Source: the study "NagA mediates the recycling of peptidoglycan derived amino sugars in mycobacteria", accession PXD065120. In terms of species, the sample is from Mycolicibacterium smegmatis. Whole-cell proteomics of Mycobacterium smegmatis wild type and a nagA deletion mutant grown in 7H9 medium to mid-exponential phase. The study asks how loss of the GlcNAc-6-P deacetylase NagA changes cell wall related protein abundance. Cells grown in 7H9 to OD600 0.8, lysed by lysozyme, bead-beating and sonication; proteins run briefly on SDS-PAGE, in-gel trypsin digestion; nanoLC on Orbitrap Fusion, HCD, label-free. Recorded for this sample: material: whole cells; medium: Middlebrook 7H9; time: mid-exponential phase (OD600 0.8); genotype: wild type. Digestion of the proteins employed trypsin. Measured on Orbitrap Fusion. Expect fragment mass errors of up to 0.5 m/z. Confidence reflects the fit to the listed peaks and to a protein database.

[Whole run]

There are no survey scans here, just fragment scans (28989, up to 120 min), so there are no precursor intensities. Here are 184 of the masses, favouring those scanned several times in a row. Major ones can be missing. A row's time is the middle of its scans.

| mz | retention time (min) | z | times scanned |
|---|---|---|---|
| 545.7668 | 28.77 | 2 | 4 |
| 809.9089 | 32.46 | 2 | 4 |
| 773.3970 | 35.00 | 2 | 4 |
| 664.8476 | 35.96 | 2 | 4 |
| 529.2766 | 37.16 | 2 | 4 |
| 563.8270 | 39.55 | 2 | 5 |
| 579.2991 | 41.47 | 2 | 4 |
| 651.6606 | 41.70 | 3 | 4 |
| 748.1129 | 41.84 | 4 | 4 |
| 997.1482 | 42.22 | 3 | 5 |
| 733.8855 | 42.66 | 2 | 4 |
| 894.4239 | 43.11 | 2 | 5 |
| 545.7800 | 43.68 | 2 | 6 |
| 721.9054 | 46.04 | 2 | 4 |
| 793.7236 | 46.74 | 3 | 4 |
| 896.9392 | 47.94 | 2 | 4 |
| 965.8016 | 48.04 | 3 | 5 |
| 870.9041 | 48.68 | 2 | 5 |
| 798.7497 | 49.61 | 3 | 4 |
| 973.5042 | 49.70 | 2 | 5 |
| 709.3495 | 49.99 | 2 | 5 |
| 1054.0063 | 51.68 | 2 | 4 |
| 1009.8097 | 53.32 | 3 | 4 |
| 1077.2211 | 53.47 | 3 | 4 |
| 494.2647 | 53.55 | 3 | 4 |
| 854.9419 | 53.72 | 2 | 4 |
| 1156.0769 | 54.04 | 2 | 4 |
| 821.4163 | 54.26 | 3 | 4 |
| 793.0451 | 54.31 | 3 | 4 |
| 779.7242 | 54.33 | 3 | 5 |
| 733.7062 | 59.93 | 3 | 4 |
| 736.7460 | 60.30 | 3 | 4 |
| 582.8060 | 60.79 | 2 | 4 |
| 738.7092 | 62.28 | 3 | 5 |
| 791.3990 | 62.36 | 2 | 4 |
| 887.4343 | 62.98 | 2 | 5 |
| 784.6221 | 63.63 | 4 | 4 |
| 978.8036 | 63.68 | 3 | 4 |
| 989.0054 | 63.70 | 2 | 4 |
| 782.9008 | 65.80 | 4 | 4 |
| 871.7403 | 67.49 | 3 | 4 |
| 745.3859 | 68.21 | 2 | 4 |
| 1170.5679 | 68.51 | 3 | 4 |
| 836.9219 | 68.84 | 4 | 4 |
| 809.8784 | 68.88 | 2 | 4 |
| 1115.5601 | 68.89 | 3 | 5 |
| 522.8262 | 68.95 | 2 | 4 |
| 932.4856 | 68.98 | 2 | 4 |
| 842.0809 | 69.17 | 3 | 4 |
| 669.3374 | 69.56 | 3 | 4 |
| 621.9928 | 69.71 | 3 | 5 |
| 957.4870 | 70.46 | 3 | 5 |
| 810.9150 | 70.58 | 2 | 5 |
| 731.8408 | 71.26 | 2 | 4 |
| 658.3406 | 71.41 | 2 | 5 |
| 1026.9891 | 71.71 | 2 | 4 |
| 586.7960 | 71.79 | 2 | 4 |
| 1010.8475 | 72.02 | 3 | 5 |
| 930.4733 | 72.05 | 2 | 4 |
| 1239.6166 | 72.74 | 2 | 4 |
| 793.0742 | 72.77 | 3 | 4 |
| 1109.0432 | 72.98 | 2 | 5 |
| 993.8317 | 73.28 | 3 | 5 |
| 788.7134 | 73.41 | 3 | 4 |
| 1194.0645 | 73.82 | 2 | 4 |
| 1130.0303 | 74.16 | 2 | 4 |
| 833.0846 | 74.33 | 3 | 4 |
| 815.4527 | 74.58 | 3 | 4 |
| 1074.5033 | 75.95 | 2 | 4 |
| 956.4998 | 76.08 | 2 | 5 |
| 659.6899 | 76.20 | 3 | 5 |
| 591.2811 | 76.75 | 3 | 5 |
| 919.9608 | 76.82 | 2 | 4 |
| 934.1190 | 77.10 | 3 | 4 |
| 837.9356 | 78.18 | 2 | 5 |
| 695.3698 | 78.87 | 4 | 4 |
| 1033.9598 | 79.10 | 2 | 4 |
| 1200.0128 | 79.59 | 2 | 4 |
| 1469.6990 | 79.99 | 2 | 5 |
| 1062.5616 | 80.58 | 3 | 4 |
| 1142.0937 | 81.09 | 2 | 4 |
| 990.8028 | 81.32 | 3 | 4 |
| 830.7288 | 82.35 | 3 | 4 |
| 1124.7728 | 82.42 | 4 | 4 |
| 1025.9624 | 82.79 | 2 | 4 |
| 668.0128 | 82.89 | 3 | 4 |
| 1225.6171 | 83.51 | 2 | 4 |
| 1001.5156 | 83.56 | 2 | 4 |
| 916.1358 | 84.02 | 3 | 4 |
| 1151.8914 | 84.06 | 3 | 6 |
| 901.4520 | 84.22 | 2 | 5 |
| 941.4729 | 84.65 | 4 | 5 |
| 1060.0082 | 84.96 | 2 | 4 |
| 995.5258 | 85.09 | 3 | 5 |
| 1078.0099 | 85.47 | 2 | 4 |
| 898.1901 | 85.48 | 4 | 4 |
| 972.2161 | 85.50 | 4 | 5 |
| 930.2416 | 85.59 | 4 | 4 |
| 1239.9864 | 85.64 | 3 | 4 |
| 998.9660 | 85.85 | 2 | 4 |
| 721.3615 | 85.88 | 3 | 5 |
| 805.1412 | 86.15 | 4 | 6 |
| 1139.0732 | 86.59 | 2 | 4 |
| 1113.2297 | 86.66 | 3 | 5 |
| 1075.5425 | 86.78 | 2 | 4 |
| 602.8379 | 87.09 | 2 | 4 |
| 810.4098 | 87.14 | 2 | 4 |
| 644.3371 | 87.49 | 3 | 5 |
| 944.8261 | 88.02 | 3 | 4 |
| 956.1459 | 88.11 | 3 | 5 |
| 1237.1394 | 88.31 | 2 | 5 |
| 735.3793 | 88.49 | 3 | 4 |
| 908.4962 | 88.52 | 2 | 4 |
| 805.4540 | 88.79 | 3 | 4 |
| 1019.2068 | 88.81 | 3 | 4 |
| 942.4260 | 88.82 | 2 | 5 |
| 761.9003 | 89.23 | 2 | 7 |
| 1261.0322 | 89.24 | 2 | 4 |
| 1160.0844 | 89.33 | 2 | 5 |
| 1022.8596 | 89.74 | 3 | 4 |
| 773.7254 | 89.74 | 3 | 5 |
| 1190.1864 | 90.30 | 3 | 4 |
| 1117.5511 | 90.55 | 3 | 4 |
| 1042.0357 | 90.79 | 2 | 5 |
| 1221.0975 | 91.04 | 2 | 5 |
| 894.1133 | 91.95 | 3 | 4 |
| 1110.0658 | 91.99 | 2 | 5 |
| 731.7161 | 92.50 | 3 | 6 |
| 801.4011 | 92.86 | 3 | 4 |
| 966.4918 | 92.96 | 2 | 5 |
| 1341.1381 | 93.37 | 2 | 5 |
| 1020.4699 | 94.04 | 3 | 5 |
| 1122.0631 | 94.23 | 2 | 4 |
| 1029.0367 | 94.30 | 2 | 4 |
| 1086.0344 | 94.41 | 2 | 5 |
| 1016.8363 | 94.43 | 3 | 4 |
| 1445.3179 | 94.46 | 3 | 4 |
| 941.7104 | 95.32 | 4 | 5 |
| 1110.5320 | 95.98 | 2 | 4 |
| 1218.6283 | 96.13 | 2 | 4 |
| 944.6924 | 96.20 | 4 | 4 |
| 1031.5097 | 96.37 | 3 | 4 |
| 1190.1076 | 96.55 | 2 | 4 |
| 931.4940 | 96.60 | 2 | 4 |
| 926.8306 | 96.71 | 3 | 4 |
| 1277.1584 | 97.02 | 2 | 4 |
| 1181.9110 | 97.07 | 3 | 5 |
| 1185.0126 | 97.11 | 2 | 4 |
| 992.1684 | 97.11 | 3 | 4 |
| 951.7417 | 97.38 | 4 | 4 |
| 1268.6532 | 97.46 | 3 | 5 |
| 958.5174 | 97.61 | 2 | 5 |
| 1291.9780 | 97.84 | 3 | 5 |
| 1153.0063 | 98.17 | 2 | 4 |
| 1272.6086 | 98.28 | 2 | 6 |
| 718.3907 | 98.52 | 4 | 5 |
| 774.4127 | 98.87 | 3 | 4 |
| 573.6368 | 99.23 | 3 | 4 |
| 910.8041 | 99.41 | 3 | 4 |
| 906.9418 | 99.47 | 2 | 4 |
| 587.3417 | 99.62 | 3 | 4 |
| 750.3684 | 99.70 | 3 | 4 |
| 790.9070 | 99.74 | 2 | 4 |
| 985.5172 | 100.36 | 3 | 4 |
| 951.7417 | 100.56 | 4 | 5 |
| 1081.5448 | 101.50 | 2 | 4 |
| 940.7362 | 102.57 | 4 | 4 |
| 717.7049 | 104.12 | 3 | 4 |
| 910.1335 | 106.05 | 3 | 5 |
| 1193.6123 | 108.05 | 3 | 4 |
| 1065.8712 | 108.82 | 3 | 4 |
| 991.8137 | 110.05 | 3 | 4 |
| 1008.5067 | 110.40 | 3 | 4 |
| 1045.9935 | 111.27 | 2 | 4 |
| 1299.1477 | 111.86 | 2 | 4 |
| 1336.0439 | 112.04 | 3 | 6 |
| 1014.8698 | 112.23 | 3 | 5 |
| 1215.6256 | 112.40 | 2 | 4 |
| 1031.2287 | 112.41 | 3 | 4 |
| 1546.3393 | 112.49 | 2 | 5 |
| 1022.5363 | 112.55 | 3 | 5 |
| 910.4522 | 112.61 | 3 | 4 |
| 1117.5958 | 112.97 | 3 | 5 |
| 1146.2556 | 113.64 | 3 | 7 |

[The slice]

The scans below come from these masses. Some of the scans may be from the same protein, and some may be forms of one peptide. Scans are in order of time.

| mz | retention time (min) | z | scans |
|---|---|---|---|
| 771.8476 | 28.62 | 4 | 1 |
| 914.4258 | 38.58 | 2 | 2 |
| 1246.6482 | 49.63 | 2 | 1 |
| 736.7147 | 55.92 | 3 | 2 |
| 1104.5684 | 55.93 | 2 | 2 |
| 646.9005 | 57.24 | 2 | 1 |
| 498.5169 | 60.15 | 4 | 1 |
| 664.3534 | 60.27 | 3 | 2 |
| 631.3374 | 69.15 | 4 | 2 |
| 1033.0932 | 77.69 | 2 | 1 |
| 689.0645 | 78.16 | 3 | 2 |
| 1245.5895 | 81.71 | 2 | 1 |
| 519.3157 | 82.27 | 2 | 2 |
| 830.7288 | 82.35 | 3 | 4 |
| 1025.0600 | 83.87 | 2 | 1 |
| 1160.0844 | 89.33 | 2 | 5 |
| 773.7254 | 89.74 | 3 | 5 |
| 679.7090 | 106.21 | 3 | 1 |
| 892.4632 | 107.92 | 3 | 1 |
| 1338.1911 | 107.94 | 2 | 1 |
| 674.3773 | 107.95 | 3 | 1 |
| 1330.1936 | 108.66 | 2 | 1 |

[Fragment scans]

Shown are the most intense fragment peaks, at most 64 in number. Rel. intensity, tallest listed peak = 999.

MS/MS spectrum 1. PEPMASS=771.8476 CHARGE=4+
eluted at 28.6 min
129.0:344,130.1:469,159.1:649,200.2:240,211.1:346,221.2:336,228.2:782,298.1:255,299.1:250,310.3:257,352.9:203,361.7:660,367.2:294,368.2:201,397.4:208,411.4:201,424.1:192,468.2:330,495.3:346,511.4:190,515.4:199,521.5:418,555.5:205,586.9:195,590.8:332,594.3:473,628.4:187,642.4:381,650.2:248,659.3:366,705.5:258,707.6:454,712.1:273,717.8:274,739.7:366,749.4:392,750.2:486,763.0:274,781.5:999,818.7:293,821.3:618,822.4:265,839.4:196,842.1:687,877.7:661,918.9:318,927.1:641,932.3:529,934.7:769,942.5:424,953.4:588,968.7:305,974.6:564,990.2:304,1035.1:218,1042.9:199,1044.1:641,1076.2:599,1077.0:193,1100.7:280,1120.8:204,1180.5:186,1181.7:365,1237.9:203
Peptide candidates: {"VQATGHQVIWQC[Carbamidomethyl]DPM[Oxidation]HGNTHESSTGYK": "confident, 99%"}
From: Phospho-2-dehydro-3-deoxyheptonate aldolase AroG (aroG, A0R033)
Fragment ions:
| m/z | ion |
|---|---|
| 159.1 | Imm-W |
| 200.2 | a2 |
| 228.2 | b2 |
| 298.1 | b6(2+) |
| 310.3 | y2 |
| 361.7 | b7(2+) |
| 367.2 | y3 |
| 411.4 | b8(2+) |
| 468.2 | y4 |
| 521.5 | y14(3+) |
| 555.5 | y5 |
| 594.3 | b6 |
| 642.4 | y6 |
| 717.8 | y18(3+) |
| 781.5 | y14(2+) |
| 821.3 | b8 |
| 822.4 | b8+i |
| 918.9 | y16(2+) |
| 934.7 | b9 |
| 953.4 | y25(3+) or b16(2+) |
| 1076.2 | y18(2+) |
| 1120.8 | b10 |
| 1180.5 | y11 |

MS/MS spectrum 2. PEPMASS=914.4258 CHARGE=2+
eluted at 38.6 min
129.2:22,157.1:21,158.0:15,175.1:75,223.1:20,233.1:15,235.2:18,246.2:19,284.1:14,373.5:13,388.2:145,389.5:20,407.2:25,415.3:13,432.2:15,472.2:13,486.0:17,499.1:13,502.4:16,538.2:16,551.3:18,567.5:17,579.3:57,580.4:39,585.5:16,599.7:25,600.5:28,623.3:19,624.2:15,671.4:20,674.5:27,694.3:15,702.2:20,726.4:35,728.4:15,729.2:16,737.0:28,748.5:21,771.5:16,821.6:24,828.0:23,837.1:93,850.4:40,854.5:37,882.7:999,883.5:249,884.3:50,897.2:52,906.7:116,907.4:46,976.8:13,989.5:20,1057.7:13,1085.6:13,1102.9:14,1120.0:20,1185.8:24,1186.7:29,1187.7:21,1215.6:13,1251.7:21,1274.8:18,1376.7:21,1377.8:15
Peptide candidates: {"SYRGDM[Oxidation]INGFAPDAAAR": "confident, 99%"}
From: Phospho-2-dehydro-3-deoxyheptonate aldolase AroG (aroG, A0R033)
Fragment ions:
| m/z | ion |
|---|---|
| 157.1 | y1-H2O |
| 175.1 | y1 |
| 223.1 | a2 |
| 246.2 | y2 |
| 388.2 | y4 |
| 407.2 | b3 |
| 579.3 | b5 |
| 600.5 | y6 |
| 671.4 | y7 |
| 726.4 | b6 |

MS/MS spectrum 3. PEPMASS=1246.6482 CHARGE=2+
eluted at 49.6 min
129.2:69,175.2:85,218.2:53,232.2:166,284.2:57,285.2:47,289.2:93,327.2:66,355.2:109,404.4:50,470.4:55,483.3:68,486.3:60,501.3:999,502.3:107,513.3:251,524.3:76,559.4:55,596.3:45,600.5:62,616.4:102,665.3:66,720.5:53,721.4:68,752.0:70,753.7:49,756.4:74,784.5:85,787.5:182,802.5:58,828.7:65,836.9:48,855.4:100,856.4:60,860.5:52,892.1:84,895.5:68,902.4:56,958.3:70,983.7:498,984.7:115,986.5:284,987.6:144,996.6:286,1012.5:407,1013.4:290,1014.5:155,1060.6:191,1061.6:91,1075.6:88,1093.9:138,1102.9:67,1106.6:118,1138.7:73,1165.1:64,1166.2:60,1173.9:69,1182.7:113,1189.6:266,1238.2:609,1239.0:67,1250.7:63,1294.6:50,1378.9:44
Peptide candidates: {"QRLDSALAKPAVQQPSWDPDAAK": "confident, 98%"}
From: Phospho-2-dehydro-3-deoxyheptonate aldolase AroG (aroG, A0R033)
Fragment ions:
| m/z | ion |
|---|---|
| 129.2 | y1-H2O |
| 218.2 | y2 |
| 285.2 | b2 |
| 289.2 | y3 |
| 404.4 | y4 |
| 483.3 | y5-H2O |
| 501.3 | y5 |
| 502.3 | y5+i |
| 513.3 | b4 |
| 600.5 | b5 |
| 616.4 | y6 |
| 756.4 | a7 |
| 784.5 | b7 |
| 802.5 | y7 |
| 855.4 | b8 or y16(2+) |
| 983.7 | b9 |
| 984.7 | b9+i |
| 986.5 | y9 |
| 987.6 | y9+i |
| 996.6 | b18(2+) |
| 1182.7 | y22(2+) |
| 1250.7 | b12 |
| 1378.9 | b13 |

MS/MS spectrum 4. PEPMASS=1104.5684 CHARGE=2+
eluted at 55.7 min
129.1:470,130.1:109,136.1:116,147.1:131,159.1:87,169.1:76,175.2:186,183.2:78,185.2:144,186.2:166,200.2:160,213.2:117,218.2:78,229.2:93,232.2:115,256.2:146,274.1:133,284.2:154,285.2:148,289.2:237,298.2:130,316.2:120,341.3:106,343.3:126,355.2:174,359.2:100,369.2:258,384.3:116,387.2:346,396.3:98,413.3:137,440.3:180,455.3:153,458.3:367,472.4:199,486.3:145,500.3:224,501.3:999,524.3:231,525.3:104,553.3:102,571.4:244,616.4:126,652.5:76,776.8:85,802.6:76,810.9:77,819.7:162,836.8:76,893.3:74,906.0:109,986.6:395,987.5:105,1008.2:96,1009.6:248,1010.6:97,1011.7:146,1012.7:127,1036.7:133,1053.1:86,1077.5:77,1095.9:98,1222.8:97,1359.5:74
Relative to scan 3, the neutral mass is about 284.16 Da lighter. Shared peaks include that scan's y2, y3, y5, y6 and y9. Shifted by that mass: scan 3's b4 to 229.2 (b2 here), b5 to 316.2 (b3 here), b7 to 500.3 (b5 here).
Peptide candidates: {"LDSALAKPAVQQPSWDPDAAK": "confident, 99%"}
From: Phospho-2-dehydro-3-deoxyheptonate aldolase AroG (aroG, A0R033)
Fragment ions:
| m/z | ion |
|---|---|
| 129.1 | y1-H2O |
| 147.1 | y1 |
| 159.1 | Imm-W |
| 200.2 | y2-H2O |
| 218.2 | y2 |
| 229.2 | b2 |
| 289.2 | y3 |
| 298.2 | b3-H2O |
| 316.2 | b3 |
| 359.2 | a4 |
| 369.2 | b4-H2O |
| 387.2 | b4 |
| 472.4 | a5 |
| 500.3 | b5 |
| 501.3 | y5 |
| 553.3 | b6-H2O |
| 571.4 | b6 |
| 616.4 | y6 |
| 819.7 | y15(2+) |
| 986.6 | y9 |
| 987.5 | y9+i |
| 1077.5 | b11-NH3 |
| 1095.9 | p-H2O(2+) |
| 1222.8 | b12 |

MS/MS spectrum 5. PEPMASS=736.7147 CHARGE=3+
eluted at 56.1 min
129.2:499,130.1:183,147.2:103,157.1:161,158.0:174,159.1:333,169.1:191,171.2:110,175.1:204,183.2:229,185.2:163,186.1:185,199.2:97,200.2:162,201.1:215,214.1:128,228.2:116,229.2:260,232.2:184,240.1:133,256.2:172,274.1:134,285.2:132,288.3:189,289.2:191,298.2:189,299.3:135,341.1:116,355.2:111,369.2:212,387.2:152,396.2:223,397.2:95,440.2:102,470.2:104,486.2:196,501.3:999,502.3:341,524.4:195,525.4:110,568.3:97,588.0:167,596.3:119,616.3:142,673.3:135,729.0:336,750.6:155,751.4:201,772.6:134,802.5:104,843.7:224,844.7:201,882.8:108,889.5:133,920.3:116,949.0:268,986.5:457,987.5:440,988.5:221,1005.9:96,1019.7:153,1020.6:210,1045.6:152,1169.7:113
Same neutral mass as scan 4, in a different charge state and at about the same time. Recurring here: scan 4's b2, b4, y1, y3, y5, y6 and y9.
Peptide candidates: {"LDSALAKPAVQQPSWDPDAAK": "fairly confident, 90%"}
From: Phospho-2-dehydro-3-deoxyheptonate aldolase AroG (aroG, A0R033)
Fragment ions:
| m/z | ion |
|---|---|
| 129.2 | y1-H2O |
| 147.2 | y1 |
| 159.1 | Imm-W |
| 200.2 | y2-H2O |
| 201.1 | a2 or y2-NH3 |
| 229.2 | b2 |
| 288.3 | a3 |
| 289.2 | y3 |
| 298.2 | b3-H2O |
| 369.2 | b4-H2O |
| 387.2 | b4 |
| 501.3 | y5 |
| 502.3 | y5+i |
| 616.3 | y6 |
| 802.5 | y7 |
| 889.5 | y8 |
| 986.5 | y9 |

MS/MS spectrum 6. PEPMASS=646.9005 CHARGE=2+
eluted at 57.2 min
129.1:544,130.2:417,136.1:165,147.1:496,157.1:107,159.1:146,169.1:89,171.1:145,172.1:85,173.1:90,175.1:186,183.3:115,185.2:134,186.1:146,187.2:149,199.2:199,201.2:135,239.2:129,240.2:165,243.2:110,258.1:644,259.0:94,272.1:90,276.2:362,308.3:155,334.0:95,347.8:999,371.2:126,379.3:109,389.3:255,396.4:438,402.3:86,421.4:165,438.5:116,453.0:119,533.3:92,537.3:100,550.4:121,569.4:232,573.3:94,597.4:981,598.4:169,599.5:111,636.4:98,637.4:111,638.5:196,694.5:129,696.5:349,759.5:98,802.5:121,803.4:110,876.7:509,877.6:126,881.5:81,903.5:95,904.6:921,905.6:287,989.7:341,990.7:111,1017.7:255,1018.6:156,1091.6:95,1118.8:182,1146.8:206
Peptide candidates: {"VRDLLPPIIEK": "confident, 99%"}
From: Phospho-2-dehydro-3-deoxyheptonate aldolase AroG (aroG, A0R033)
Fragment ions:
| m/z | ion |
|---|---|
| 129.1 | y1-H2O |
| 147.1 | y1 |
| 239.2 | b2-NH3 |
| 258.1 | y2-H2O |
| 276.2 | y2 |
| 347.8 | b6(2+) |
| 371.2 | b3 |
| 389.3 | y3 |
| 396.4 | b7(2+) or y7-H2O(2+) |
| 453.0 | b8(2+) or y8-H2O(2+) |
| 569.4 | a5 |
| 597.4 | b5 |
| 598.4 | b5+i |
| 599.5 | y5 |
| 694.5 | b6 |
| 696.5 | y6 |
| 904.6 | b8 |
| 905.6 | b8+i |
| 1017.7 | b9 |
| 1018.6 | b9+i |
| 1118.8 | a10 |
| 1146.8 | b10 |

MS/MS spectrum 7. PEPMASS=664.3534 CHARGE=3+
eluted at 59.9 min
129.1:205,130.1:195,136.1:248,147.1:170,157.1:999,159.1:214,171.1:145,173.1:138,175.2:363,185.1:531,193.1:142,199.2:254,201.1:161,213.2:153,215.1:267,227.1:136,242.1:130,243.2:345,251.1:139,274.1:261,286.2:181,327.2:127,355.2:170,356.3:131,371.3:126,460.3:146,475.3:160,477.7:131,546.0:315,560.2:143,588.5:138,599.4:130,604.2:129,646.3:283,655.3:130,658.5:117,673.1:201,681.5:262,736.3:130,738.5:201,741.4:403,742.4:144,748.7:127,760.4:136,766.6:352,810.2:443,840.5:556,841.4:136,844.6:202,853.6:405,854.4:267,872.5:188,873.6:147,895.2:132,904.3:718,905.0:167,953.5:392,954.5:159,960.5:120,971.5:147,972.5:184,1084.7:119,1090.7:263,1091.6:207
Peptide candidates: {"ALTSSGLASLHLVHEWNR": "confident, 99%"}
From: Phospho-2-dehydro-3-deoxyheptonate aldolase AroG (aroG, A0R033)
Fragment ions:
| m/z | ion |
|---|---|
| 157.1 | y1-H2O or a2 |
| 159.1 | Imm-W |
| 175.2 | y1 |
| 185.1 | b2 |
| 286.2 | b3 |
| 355.2 | b4-H2O |
| 371.3 | y5(2+) |
| 460.3 | b5 |
| 475.3 | y3 |
| 546.0 | y8(2+) |
| 604.2 | y4 |
| 658.5 | p-H2O(3+) |
| 681.5 | y11(2+) |
| 741.4 | y5 |
| 742.4 | y5+i |
| 766.6 | y13(2+) |
| 810.2 | y14(2+) |
| 840.5 | y6 |
| 841.4 | y6+i |
| 853.6 | y15(2+) |
| 904.3 | y16(2+) |
| 953.5 | y7 |
| 954.5 | y7+i |
| 960.5 | y17(2+) |
| 1090.7 | y8 |
| 1091.6 | y8+i |

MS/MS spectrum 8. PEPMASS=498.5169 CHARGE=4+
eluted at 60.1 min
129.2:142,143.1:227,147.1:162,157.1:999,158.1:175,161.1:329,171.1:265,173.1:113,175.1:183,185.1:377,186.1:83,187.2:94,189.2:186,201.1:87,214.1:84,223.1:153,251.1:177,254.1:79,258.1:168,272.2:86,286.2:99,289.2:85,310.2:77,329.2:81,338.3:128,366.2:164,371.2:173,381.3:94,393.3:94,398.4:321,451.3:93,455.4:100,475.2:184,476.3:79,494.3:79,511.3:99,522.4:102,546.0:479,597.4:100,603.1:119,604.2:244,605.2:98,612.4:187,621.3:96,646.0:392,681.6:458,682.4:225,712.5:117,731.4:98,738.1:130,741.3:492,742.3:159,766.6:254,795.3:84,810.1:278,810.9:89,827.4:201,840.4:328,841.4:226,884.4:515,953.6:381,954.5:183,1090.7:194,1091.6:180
The same neutral mass as scan 7, at another charge and at about the same time. Recurring here: that scan's y5(2+), y6, y7, y8, y8(2+), y11(2+), y13(2+) and y14(2+).
Peptide candidates: {"ALTSSGLASLHLVHEWNR": "confident, 99%"}
From: Phospho-2-dehydro-3-deoxyheptonate aldolase AroG (aroG, A0R033)
Fragment ions:
| m/z | ion |
|---|---|
| 157.1 | a2 or y1-H2O |
| 175.1 | y1 |
| 185.1 | b2 |
| 258.1 | a3 |
| 286.2 | b3 |
| 289.2 | y2 |
| 371.2 | y5(2+) |
| 451.3 | b10(2+) |
| 475.2 | y3 |
| 476.3 | y3+i |
| 494.3 | p-H2O(4+) |
| 546.0 | y8(2+) |
| 604.2 | y4 |
| 605.2 | y4+i |
| 612.4 | b7-H2O |
| 646.0 | y10(2+) |
| 681.6 | y11(2+) |
| 738.1 | y12(2+) |
| 741.3 | y5 |
| 742.3 | y5+i |
| 766.6 | y13(2+) |
| 810.1 | y14(2+) |
| 840.4 | y6 |
| 841.4 | y6+i |
| 953.6 | y7 |
| 954.5 | y7+i |
| 1090.7 | y8 |

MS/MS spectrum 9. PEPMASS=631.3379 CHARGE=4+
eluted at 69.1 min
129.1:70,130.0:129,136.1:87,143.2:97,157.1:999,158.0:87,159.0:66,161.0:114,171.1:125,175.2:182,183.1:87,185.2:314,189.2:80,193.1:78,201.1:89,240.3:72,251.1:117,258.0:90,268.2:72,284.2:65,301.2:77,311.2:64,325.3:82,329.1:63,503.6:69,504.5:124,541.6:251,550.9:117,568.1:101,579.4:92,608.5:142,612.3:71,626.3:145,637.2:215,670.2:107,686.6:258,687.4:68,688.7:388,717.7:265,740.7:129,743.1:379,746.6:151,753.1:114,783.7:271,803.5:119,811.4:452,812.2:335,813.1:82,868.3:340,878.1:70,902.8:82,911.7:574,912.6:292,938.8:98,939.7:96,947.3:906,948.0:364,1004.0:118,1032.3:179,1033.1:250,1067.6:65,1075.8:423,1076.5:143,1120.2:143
Relative to scan 8, this peptide measures about 531.28 Da heavier. The peaks in common include that scan's b2 and y1. Shifted by that mass, divided by the ion's charge: that scan's y5(2+) to 637.2 (y9(2+) here), y8(2+) to 811.4 (y12(2+) here), y10(2+) to 911.7 (y14(2+) here), y11(2+) to 947.3 (y15(2+) here), y12(2+) to 1004.0 (y16(2+) here).
Peptide candidates: {"ALTSSGLASLHLVHEWNREFVR": "confident, 99%"}
From: Phospho-2-dehydro-3-deoxyheptonate aldolase AroG (aroG, A0R033)
Fragment ions:
| m/z | ion |
|---|---|
| 157.1 | a2 or y1-H2O |
| 175.2 | y1 |
| 185.2 | b2 |
| 268.2 | b3-H2O |
| 541.6 | y12(3+) |
| 612.3 | b7-H2O |
| 637.2 | y9(2+) |
| 686.6 | y10(2+) |
| 688.7 | y17(3+) |
| 717.7 | y18(3+) |
| 743.1 | y11(2+) |
| 746.6 | y19(3+) |
| 783.7 | b21(3+) |
| 811.4 | y12(2+) |
| 868.3 | y13(2+) |
| 911.7 | y14(2+) |
| 947.3 | y15(2+) |
| 1004.0 | y16(2+) |
| 1032.3 | y17(2+) |
| 1075.8 | y18(2+) |

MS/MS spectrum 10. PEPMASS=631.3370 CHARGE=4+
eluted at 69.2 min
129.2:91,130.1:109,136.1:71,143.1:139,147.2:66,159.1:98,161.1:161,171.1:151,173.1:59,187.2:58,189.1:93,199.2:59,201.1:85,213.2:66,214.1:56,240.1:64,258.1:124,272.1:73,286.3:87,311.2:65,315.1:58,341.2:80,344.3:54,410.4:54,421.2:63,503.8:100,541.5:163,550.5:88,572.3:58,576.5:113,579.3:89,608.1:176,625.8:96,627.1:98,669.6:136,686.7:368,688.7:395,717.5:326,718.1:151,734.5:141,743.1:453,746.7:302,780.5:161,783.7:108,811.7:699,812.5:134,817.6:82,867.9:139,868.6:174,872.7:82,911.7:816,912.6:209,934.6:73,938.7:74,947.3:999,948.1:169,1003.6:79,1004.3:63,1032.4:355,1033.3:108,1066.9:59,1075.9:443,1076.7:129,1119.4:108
The same precursor as scan 9 and at about the same time. Shared peaks include that scan's y14(2+), y15(2+), y16(2+), y17(2+), y17(3+), y18(2+), y18(3+) and y19(3+).
Peptide candidates: {"ALTSSGLASLHLVHEWNREFVR": "confident, 99%"}
From: Phospho-2-dehydro-3-deoxyheptonate aldolase AroG (aroG, A0R033)
Fragment ions:
| m/z | ion |
|---|---|
| 159.1 | Imm-W |
| 258.1 | a3 |
| 286.3 | b3 |
| 421.2 | y3 |
| 503.8 | y7(2+) |
| 541.5 | y12(3+) |
| 550.5 | y4 |
| 576.5 | b12(2+) |
| 579.3 | y13(3+) |
| 608.1 | y14(3+) |
| 625.8 | b13(2+) or y15-H2O(3+) |
| 627.1 | p-H2O(4+) |
| 669.6 | y16(3+) |
| 686.7 | y10(2+) |
| 688.7 | y17(3+) |
| 717.5 | y18(3+) |
| 743.1 | y11(2+) |
| 746.7 | y19(3+) |
| 780.5 | y20(3+) |
| 783.7 | b21(3+) |
| 811.7 | y12(2+) |
| 867.9 | y13(2+) |
| 911.7 | y14(2+) |
| 947.3 | y15(2+) |
| 1003.6 | y16(2+) |
| 1032.4 | y17(2+) |
| 1075.9 | y18(2+) |
| 1119.4 | y19(2+) |

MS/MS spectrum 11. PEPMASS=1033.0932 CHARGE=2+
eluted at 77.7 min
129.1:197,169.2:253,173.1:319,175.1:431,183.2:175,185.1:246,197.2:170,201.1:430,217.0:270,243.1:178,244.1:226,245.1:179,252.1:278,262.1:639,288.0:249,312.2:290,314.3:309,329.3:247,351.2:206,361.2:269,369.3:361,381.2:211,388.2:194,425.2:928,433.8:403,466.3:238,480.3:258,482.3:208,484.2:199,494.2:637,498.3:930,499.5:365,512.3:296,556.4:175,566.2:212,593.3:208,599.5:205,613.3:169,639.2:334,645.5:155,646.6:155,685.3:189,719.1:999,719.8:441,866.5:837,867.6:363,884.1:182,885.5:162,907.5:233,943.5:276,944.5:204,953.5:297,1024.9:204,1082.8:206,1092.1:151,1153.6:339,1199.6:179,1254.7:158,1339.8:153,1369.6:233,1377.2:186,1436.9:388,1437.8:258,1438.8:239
Peptide candidates: {"TVLESVPPVTVPSEIEKLK": "fairly confident, 90%"}
From: Phospho-2-dehydro-3-deoxyheptonate aldolase AroG (aroG, A0R033)
Fragment ions:
| m/z | ion |
|---|---|
| 129.1 | y1-H2O |
| 173.1 | a2 |
| 183.2 | b2-H2O |
| 201.1 | b2 |
| 243.1 | y2-NH3 |
| 314.3 | b3 |
| 388.2 | y3 |
| 425.2 | b4-H2O |
| 512.3 | b5-H2O |
| 719.1 | y13(2+) |
| 943.5 | y8 |
| 944.5 | y8+i |
| 1339.8 | y12 |
| 1436.9 | y13 |
| 1437.8 | y13+i |

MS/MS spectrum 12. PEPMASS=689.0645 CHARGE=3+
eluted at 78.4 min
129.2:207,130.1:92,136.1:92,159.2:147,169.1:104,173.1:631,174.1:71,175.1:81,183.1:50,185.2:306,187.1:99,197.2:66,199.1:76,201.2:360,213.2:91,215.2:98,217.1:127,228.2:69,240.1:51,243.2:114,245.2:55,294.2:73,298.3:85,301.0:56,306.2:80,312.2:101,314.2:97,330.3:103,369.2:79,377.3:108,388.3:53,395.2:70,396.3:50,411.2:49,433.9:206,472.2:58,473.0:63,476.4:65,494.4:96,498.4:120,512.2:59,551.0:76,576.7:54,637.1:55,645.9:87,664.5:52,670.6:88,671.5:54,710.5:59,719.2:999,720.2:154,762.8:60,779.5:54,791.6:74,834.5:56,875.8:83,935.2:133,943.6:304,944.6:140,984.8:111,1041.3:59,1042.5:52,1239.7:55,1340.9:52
The same neutral mass as scan 11, in a different charge state. Recurring here: that scan's b2, b3, y3, y8 and y13(2+).
Peptide candidates: {"TVLESVPPVTVPSEIEKLK": "fairly confident, 90%"}
From: Phospho-2-dehydro-3-deoxyheptonate aldolase AroG (aroG, A0R033)
Fragment ions:
| m/z | ion |
|---|---|
| 129.2 | y1-H2O |
| 173.1 | a2 |
| 183.1 | b2-H2O |
| 201.2 | b2 |
| 243.2 | y2-NH3 |
| 314.2 | b3 |
| 388.3 | y3 |
| 670.6 | y12(2+) |
| 719.2 | y13(2+) |
| 943.6 | y8 |
| 944.6 | y8+i |
| 1042.5 | y9 |

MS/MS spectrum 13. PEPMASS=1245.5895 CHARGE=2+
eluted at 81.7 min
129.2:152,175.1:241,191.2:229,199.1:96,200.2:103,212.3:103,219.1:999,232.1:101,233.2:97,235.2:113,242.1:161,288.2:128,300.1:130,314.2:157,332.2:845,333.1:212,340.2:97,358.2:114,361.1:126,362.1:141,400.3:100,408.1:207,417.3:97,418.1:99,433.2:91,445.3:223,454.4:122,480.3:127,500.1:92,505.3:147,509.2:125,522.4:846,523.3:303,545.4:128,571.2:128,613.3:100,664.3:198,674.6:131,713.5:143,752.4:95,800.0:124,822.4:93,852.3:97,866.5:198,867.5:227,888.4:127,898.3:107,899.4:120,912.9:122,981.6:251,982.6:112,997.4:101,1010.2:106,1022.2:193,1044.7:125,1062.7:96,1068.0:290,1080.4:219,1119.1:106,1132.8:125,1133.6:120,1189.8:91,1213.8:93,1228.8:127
Peptide candidates: {"AFLLQGGDC[Carbamidomethyl]AETFVDNTEPHIR": "confident, 99%"}
From: Phospho-2-dehydro-3-deoxyheptonate aldolase AroG (aroG, A0R033)
Fragment ions:
| m/z | ion |
|---|---|
| 175.1 | y1 |
| 191.2 | a2 |
| 219.1 | b2 |
| 288.2 | y2 |
| 314.2 | b3-H2O |
| 332.2 | b3 |
| 417.3 | a4 |
| 445.3 | b4 |
| 505.3 | y4-NH3 |
| 522.4 | y4 |
| 523.3 | y4+i |
| 545.4 | a5 |
| 613.3 | b6-NH3 |
| 752.4 | y6 |
| 866.5 | y7 |
| 981.6 | y8 |
| 982.6 | y8+i |

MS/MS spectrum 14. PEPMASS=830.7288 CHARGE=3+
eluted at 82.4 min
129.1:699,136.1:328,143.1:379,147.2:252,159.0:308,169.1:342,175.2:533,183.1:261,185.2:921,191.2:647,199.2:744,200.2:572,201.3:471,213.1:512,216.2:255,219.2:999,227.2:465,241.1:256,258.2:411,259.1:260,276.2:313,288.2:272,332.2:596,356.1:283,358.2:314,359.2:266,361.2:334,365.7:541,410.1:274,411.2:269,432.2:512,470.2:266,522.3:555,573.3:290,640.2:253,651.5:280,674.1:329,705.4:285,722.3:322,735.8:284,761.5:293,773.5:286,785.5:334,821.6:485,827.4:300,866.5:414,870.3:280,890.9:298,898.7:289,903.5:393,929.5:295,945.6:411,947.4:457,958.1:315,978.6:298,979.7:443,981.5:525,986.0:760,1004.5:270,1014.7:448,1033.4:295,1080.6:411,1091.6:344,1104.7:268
The same neutral mass as scan 13, at another charge. Recurring here: that scan's b2, b3, y1, y2, y4, y7 and y8.
Peptide candidates: {"AFLLQGGDC[Carbamidomethyl]AETFVDNTEPHIR": "confident, 99%"}
From: Phospho-2-dehydro-3-deoxyheptonate aldolase AroG (aroG, A0R033)
Fragment ions:
| m/z | ion |
|---|---|
| 175.2 | y1 |
| 191.2 | a2 |
| 219.2 | b2 |
| 288.2 | y2 |
| 332.2 | b3 |
| 522.3 | y4 |
| 573.3 | b5 |
| 640.2 | y17(3+) |
| 651.5 | y5 |
| 866.5 | y7 |
| 870.3 | b16(2+) |
| 981.5 | y8 |
| 1033.4 | b19(2+) or b10 |
| 1080.6 | y9 |

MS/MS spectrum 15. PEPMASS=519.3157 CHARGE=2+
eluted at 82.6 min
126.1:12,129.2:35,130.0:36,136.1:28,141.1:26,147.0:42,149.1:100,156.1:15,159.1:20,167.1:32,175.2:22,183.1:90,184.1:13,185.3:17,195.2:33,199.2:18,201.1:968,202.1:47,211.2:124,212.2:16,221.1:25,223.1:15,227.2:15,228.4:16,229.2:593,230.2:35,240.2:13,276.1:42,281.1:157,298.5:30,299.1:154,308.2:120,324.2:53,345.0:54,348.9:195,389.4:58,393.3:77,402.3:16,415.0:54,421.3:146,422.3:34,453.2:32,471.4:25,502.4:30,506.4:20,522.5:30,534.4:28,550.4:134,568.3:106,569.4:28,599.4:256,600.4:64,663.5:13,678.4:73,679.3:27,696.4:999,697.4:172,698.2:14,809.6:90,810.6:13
Relative to scan 6, this peptide measures about 255.17 Da lighter. The peaks in common include that scan's y1, y2, y3, y5 and y6.
Peptide candidates: {"DLLPPIIEK": "confident, 99%"}
From: Phospho-2-dehydro-3-deoxyheptonate aldolase AroG (aroG, A0R033)
Fragment ions:
| m/z | ion |
|---|---|
| 129.2 | y1-H2O |
| 130.0 | y1-NH3 |
| 147.0 | y1 |
| 201.1 | a2 |
| 211.2 | b2-H2O |
| 229.2 | b2 |
| 276.1 | y2 |
| 324.2 | b3-H2O |
| 348.9 | y6(2+) |
| 389.4 | y3 |
| 421.3 | b4-H2O |
| 422.3 | b4-H2O+i |
| 502.4 | y4 |
| 599.4 | y5 |
| 600.4 | y5+i |
| 678.4 | y6-H2O |
| 679.3 | y6-H2O+i |
| 696.4 | y6 |
| 697.4 | y6+i |
| 809.6 | y7 |
| 810.6 | y7+i |

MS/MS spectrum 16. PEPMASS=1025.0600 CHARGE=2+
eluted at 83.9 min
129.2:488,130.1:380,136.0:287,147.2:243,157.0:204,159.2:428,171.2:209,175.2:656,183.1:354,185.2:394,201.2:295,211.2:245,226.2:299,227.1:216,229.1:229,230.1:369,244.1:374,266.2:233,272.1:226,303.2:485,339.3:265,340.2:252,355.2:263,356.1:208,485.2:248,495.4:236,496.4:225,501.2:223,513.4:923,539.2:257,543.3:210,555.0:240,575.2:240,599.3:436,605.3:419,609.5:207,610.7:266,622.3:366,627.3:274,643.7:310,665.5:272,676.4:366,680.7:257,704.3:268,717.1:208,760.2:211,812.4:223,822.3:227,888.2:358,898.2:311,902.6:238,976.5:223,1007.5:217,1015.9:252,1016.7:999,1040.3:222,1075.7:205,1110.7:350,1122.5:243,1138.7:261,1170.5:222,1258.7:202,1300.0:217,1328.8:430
Peptide candidates: {"QLDGAHVAFAEVIANPIGVK": "fairly confident, 90%", "QDLGAHVAFAEVIANPIGVK": "doubtful, 5%"}
The peaks leave doubt about the order of one residue pair.
From: Phospho-2-dehydro-3-deoxyheptonate aldolase AroG (aroG, A0R033)
Fragment ions, taking the likeliest candidate:
| m/z | ion |
|---|---|
| 129.2 | y1-H2O |
| 147.2 | y1 |
| 229.1 | y2-NH3 |
| 303.2 | y3 |
| 339.3 | b3-H2O |
| 485.2 | b5 |
| 495.4 | y5-H2O |
| 513.4 | y5 |
| 605.3 | b6-NH3 |
| 622.3 | b6 |
| 627.3 | y6 |
| 676.4 | b13(2+) |
| 704.3 | b7-NH3 |
| 902.6 | b18(2+) |
| 1110.7 | y11 |
| 1122.5 | b11-NH3 |
| 1328.8 | y13 |

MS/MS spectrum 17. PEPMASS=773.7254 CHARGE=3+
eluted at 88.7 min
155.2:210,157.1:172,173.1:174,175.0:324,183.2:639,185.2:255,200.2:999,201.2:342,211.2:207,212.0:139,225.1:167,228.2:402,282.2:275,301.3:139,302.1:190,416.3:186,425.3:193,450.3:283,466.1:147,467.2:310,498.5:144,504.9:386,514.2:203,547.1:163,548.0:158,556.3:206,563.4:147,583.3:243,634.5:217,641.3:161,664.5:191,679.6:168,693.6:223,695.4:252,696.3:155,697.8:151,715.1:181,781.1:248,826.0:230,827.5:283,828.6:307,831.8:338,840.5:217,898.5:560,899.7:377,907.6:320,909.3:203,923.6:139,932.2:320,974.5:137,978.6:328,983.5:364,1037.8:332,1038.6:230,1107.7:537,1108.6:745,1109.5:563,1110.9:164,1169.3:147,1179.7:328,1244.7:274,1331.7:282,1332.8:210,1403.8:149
Peptide candidates: {"NLQTAEIFASHEALVLDYER": "confident, 99%"}
From: Phospho-2-dehydro-3-deoxyheptonate aldolase AroG (aroG, A0R033)
Fragment ions:
| m/z | ion |
|---|---|
| 157.1 | y1-H2O |
| 175.0 | y1 |
| 200.2 | a2 |
| 211.2 | b2-NH3 |
| 228.2 | b2 |
| 467.2 | y3 |
| 695.4 | y5 |
| 831.8 | y14(2+) |
| 907.6 | y7 |
| 932.2 | y16(2+) |
| 978.6 | y8 |
| 1107.7 | y9 |
| 1244.7 | y10 |
| 1331.7 | y11 |
| 1332.8 | y11+i |

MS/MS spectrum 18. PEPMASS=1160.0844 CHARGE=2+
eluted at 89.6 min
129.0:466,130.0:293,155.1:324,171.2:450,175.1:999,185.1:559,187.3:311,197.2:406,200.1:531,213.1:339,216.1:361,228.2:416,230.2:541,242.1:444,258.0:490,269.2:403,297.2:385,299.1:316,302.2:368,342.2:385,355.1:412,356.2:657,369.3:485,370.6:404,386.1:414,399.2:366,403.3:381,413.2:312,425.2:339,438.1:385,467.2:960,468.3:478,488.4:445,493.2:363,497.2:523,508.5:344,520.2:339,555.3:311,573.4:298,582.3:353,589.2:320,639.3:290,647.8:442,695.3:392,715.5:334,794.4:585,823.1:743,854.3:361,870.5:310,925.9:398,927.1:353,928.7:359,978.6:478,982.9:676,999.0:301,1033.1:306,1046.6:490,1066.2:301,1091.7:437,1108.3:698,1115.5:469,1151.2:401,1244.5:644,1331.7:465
The same neutral mass as scan 17, in a different charge state. The peaks in common include that scan's b2, y1, y3, y5, y8, y10 and y11.
Peptide candidates: {"NLQTAEIFASHEALVLDYER": "confident, 99%"}
From: Phospho-2-dehydro-3-deoxyheptonate aldolase AroG (aroG, A0R033)
Fragment ions:
| m/z | ion |
|---|---|
| 175.1 | y1 |
| 200.1 | a2 |
| 228.2 | b2 |
| 356.2 | b3 |
| 467.2 | y3 |
| 582.3 | y4 |
| 639.3 | b6-H2O |
| 695.3 | y5 |
| 794.4 | y6 |
| 978.6 | y8 |
| 1046.6 | y18(2+) |
| 1151.2 | p-H2O(2+) |
| 1244.5 | y10 |
| 1331.7 | y11 |

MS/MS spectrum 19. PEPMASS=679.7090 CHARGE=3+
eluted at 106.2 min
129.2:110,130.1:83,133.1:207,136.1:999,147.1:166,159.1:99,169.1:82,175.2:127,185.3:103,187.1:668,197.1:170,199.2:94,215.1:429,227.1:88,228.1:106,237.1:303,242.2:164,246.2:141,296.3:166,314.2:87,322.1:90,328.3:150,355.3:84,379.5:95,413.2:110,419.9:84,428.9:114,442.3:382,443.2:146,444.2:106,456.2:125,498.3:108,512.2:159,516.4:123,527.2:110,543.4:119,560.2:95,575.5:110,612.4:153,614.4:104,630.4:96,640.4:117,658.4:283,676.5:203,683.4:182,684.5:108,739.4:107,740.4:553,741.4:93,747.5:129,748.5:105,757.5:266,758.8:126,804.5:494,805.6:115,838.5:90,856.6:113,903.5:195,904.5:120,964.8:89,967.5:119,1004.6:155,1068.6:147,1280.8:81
Peptide candidates: {"TLLQMAVVLTYGASM[Oxidation]PVVK": "confident, 99%"}
From: Phospho-2-dehydro-3-deoxyheptonate aldolase AroG (aroG, A0R033)
Fragment ions:
| m/z | ion |
|---|---|
| 129.2 | y1-H2O |
| 136.1 | Imm-Y |
| 147.1 | y1 |
| 187.1 | a2 |
| 197.1 | b2-H2O |
| 215.1 | b2 |
| 246.2 | y2 |
| 328.3 | b3 |
| 442.3 | y4 |
| 443.2 | y4+i |
| 456.2 | b4 |
| 630.4 | a6 |
| 640.4 | b6-H2O |
| 658.4 | b6 |
| 676.5 | y6 |
| 739.4 | b7-H2O |
| 740.4 | b7-NH3 |
| 741.4 | b7-NH3+i |
| 747.5 | y7 |
| 757.5 | b7 |
| 804.5 | y8 |
| 805.6 | y8+i |
| 838.5 | b8-H2O |
| 856.6 | b8 |
| 967.5 | y9 |
| 1068.6 | y10 |
| 1280.8 | y12 |

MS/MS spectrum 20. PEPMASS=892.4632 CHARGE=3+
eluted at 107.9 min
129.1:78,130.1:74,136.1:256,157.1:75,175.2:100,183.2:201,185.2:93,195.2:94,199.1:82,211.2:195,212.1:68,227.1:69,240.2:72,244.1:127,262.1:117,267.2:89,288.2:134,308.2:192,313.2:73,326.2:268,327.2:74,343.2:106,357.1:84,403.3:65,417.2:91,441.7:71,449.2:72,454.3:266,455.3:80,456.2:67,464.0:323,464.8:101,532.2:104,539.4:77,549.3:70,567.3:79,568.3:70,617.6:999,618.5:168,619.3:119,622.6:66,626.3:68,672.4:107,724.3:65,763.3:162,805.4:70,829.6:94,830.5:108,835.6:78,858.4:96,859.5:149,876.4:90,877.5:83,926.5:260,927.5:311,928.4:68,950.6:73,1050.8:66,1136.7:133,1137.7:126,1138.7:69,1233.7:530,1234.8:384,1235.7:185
Peptide candidates: {"M[Oxidation]NWTVDIPIDQLPPLPPLSDELR": "confident, 99%"}
From: Phospho-2-dehydro-3-deoxyheptonate aldolase AroG (aroG, A0R033)
Fragment ions:
| m/z | ion |
|---|---|
| 157.1 | y1-H2O |
| 175.2 | y1 |
| 244.1 | b2-H2O |
| 262.1 | b2 |
| 288.2 | y2 |
| 417.2 | y3 |
| 464.0 | y8(2+) |
| 532.2 | y4 or b4-NH3 |
| 549.3 | b4 |
| 617.6 | y11(2+) |
| 619.3 | y5 |
| 763.3 | b6 |
| 829.6 | y7 |
| 858.4 | b7-H2O |
| 859.5 | b7-NH3 |
| 876.4 | b7 |
| 926.5 | y8 |
| 1136.7 | y10 |
| 1233.7 | y11 |
| 1234.8 | y11+i |

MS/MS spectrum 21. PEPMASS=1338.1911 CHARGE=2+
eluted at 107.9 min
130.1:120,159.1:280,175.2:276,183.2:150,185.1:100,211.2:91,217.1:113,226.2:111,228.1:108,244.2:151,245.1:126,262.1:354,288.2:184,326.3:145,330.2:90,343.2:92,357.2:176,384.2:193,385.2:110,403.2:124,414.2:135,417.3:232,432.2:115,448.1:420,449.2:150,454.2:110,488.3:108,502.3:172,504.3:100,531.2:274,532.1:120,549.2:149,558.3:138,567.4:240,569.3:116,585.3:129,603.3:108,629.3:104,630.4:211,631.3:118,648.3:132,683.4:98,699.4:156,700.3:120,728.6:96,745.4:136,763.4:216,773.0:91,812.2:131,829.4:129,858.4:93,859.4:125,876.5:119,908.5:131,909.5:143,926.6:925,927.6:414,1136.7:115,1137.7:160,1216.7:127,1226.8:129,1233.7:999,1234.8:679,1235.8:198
The same neutral mass as scan 20, at another charge and at about the same time. Recurring here: that scan's b7, y1, y2, y3, y7, y8, y10 and y11.
Peptide candidates: {"M[Oxidation]NWTVDIPIDQLPPLPPLSDELR": "confident, 99%"}
From: Phospho-2-dehydro-3-deoxyheptonate aldolase AroG (aroG, A0R033)
Fragment ions:
| m/z | ion |
|---|---|
| 159.1 | Imm-W |
| 175.2 | y1 |
| 244.2 | b2-H2O |
| 262.1 | b2 |
| 288.2 | y2 |
| 417.3 | y3 |
| 448.1 | b3 |
| 449.2 | b3+i |
| 531.2 | b4-H2O |
| 549.2 | b4 |
| 630.4 | b5-H2O |
| 648.3 | b5 |
| 745.4 | b6-H2O |
| 763.4 | b6 |
| 829.4 | y7 |
| 858.4 | b7-H2O |
| 859.4 | b7-NH3 |
| 876.5 | b7 |
| 908.5 | y8-H2O |
| 926.6 | y8 |
| 927.6 | y8+i |
| 1136.7 | y10 |
| 1216.7 | y11-NH3 |
| 1233.7 | y11 |
| 1234.8 | y11+i |

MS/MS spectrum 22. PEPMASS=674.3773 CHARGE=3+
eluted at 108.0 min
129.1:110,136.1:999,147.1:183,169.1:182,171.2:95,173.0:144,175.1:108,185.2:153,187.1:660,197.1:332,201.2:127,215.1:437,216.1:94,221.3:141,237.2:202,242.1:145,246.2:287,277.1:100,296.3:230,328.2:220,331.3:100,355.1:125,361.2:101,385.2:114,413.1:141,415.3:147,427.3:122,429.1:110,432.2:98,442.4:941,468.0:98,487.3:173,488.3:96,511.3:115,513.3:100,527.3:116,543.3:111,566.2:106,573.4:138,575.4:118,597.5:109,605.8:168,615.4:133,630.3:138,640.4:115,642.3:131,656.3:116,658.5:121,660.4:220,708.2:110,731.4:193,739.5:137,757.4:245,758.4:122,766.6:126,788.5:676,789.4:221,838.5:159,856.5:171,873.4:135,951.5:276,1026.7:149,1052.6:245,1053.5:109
Relative to scan 19, this peptide measures about 16.00 Da lighter. Shared peaks include scan 19's b2, b6, b7, b8, y1, y2 and y4. Moved by the same mass: scan 19's y6 to 660.4, y7 to 731.4, y8 to 788.5, y9 to 951.5.
Peptide candidates: {"TLLQMAVVLTYGASMPVVK": "confident, 99%"}
From: Phospho-2-dehydro-3-deoxyheptonate aldolase AroG (aroG, A0R033)
Fragment ions:
| m/z | ion |
|---|---|
| 129.1 | y1-H2O |
| 136.1 | Imm-Y |
| 147.1 | y1 |
| 187.1 | a2 |
| 197.1 | b2-H2O |
| 215.1 | b2 |
| 246.2 | y2 |
| 442.4 | y4 |
| 573.4 | y5 |
| 630.3 | a6 |
| 658.5 | b6 |
| 660.4 | y6 |
| 731.4 | y7 |
| 757.4 | b7 |
| 758.4 | b7+i |
| 788.5 | y8 |
| 789.4 | y8+i |
| 838.5 | b8-H2O or y16-H2O(2+) |
| 856.5 | b8 |
| 951.5 | y9 |
| 1052.6 | y10 or b10-H2O |

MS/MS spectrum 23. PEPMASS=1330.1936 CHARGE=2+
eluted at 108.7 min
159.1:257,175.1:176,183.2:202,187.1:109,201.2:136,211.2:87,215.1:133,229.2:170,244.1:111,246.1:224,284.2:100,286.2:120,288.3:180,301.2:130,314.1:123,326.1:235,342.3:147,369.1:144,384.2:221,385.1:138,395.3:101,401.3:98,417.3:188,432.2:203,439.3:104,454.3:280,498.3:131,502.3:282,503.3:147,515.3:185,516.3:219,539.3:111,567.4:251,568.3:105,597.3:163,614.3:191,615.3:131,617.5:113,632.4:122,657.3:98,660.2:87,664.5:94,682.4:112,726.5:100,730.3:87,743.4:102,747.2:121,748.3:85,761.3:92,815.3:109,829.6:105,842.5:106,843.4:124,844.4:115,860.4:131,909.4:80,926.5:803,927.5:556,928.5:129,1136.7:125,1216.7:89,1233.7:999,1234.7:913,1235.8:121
Relative to scan 21, the neutral mass is about 15.99 Da lighter. Recurring here: that scan's y1, y2, y3, y7, y8, y10 and y11. Shifted by that mass: that scan's b2 to 246.1, b3 to 432.2, b5 to 632.4, b6 to 747.2, b7 to 860.4.
Peptide candidates: {"MNWTVDIPIDQLPPLPPLSDELR": "confident, 99%"}
From: Phospho-2-dehydro-3-deoxyheptonate aldolase AroG (aroG, A0R033)
Fragment ions:
| m/z | ion |
|---|---|
| 159.1 | Imm-W |
| 175.1 | y1 |
| 229.2 | b2-NH3 |
| 246.1 | b2 |
| 288.3 | y2 |
| 417.3 | y3 |
| 432.2 | b3 |
| 515.3 | y4-NH3 or b4-H2O |
| 516.3 | b4-NH3 |
| 614.3 | b5-H2O |
| 617.5 | y11(2+) |
| 632.4 | b5 |
| 730.3 | b6-NH3 |
| 747.2 | b6 |
| 829.6 | y7 |
| 842.5 | b7-H2O |
| 843.4 | b7-NH3 |
| 860.4 | b7 |
| 926.5 | y8 |
| 927.5 | y8+i |
| 1136.7 | y10 |
| 1216.7 | y11-NH3 |
| 1233.7 | y11 |
| 1234.7 | y11+i |

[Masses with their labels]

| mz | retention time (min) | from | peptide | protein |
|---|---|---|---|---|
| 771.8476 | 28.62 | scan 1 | VQATGHQVIWQC[Carbamidomethyl]DPM[Oxidation]HGNTHESSTGYK | aroG |
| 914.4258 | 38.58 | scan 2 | SYRGDM[Oxidation]INGFAPDAAAR | aroG |
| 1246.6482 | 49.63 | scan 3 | QRLDSALAKPAVQQPSWDPDAAK | aroG |
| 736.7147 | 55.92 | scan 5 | LDSALAKPAVQQPSWDPDAAK | aroG |
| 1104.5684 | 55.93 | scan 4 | LDSALAKPAVQQPSWDPDAAK | aroG |
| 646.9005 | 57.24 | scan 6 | VRDLLPPIIEK | aroG |
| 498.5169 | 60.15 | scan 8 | ALTSSGLASLHLVHEWNR | aroG |
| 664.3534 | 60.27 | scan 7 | ALTSSGLASLHLVHEWNR | aroG |
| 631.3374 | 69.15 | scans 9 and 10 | ALTSSGLASLHLVHEWNREFVR | aroG |
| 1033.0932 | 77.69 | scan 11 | TVLESVPPVTVPSEIEKLK | aroG |
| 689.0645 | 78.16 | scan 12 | TVLESVPPVTVPSEIEKLK | aroG |
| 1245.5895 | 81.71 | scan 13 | AFLLQGGDC[Carbamidomethyl]AETFVDNTEPHIR | aroG |
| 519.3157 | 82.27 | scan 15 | DLLPPIIEK | aroG |
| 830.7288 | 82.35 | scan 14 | AFLLQGGDC[Carbamidomethyl]AETFVDNTEPHIR | aroG |
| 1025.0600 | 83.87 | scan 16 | QLDGAHVAFAEVIANPIGVK | aroG |
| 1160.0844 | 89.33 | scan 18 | NLQTAEIFASHEALVLDYER | aroG |
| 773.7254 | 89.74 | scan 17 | NLQTAEIFASHEALVLDYER | aroG |
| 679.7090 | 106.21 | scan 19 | TLLQMAVVLTYGASM[Oxidation]PVVK | aroG |
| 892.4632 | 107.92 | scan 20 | M[Oxidation]NWTVDIPIDQLPPLPPLSDELR | aroG |
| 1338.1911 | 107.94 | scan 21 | M[Oxidation]NWTVDIPIDQLPPLPPLSDELR | aroG |
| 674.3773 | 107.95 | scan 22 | TLLQMAVVLTYGASMPVVK | aroG |
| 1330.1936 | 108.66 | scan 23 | MNWTVDIPIDQLPPLPPLSDELR | aroG |

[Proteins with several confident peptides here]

- Scans 1, 2, 3, 4, 5, 6, 7, 8, 9, 10, 11, 12, 13, 14, 15, 16, 17, 18, 19, 20, 21, 22 and 23: 14 peptides of Phospho-2-dehydro-3-deoxyheptonate aldolase AroG (aroG, A0R033). These scans cover residues 1-46, 50-68, 79-100, 105-123, 146-162, 185-206, 237-256, 289-308 and 345-382 of its 464 residues.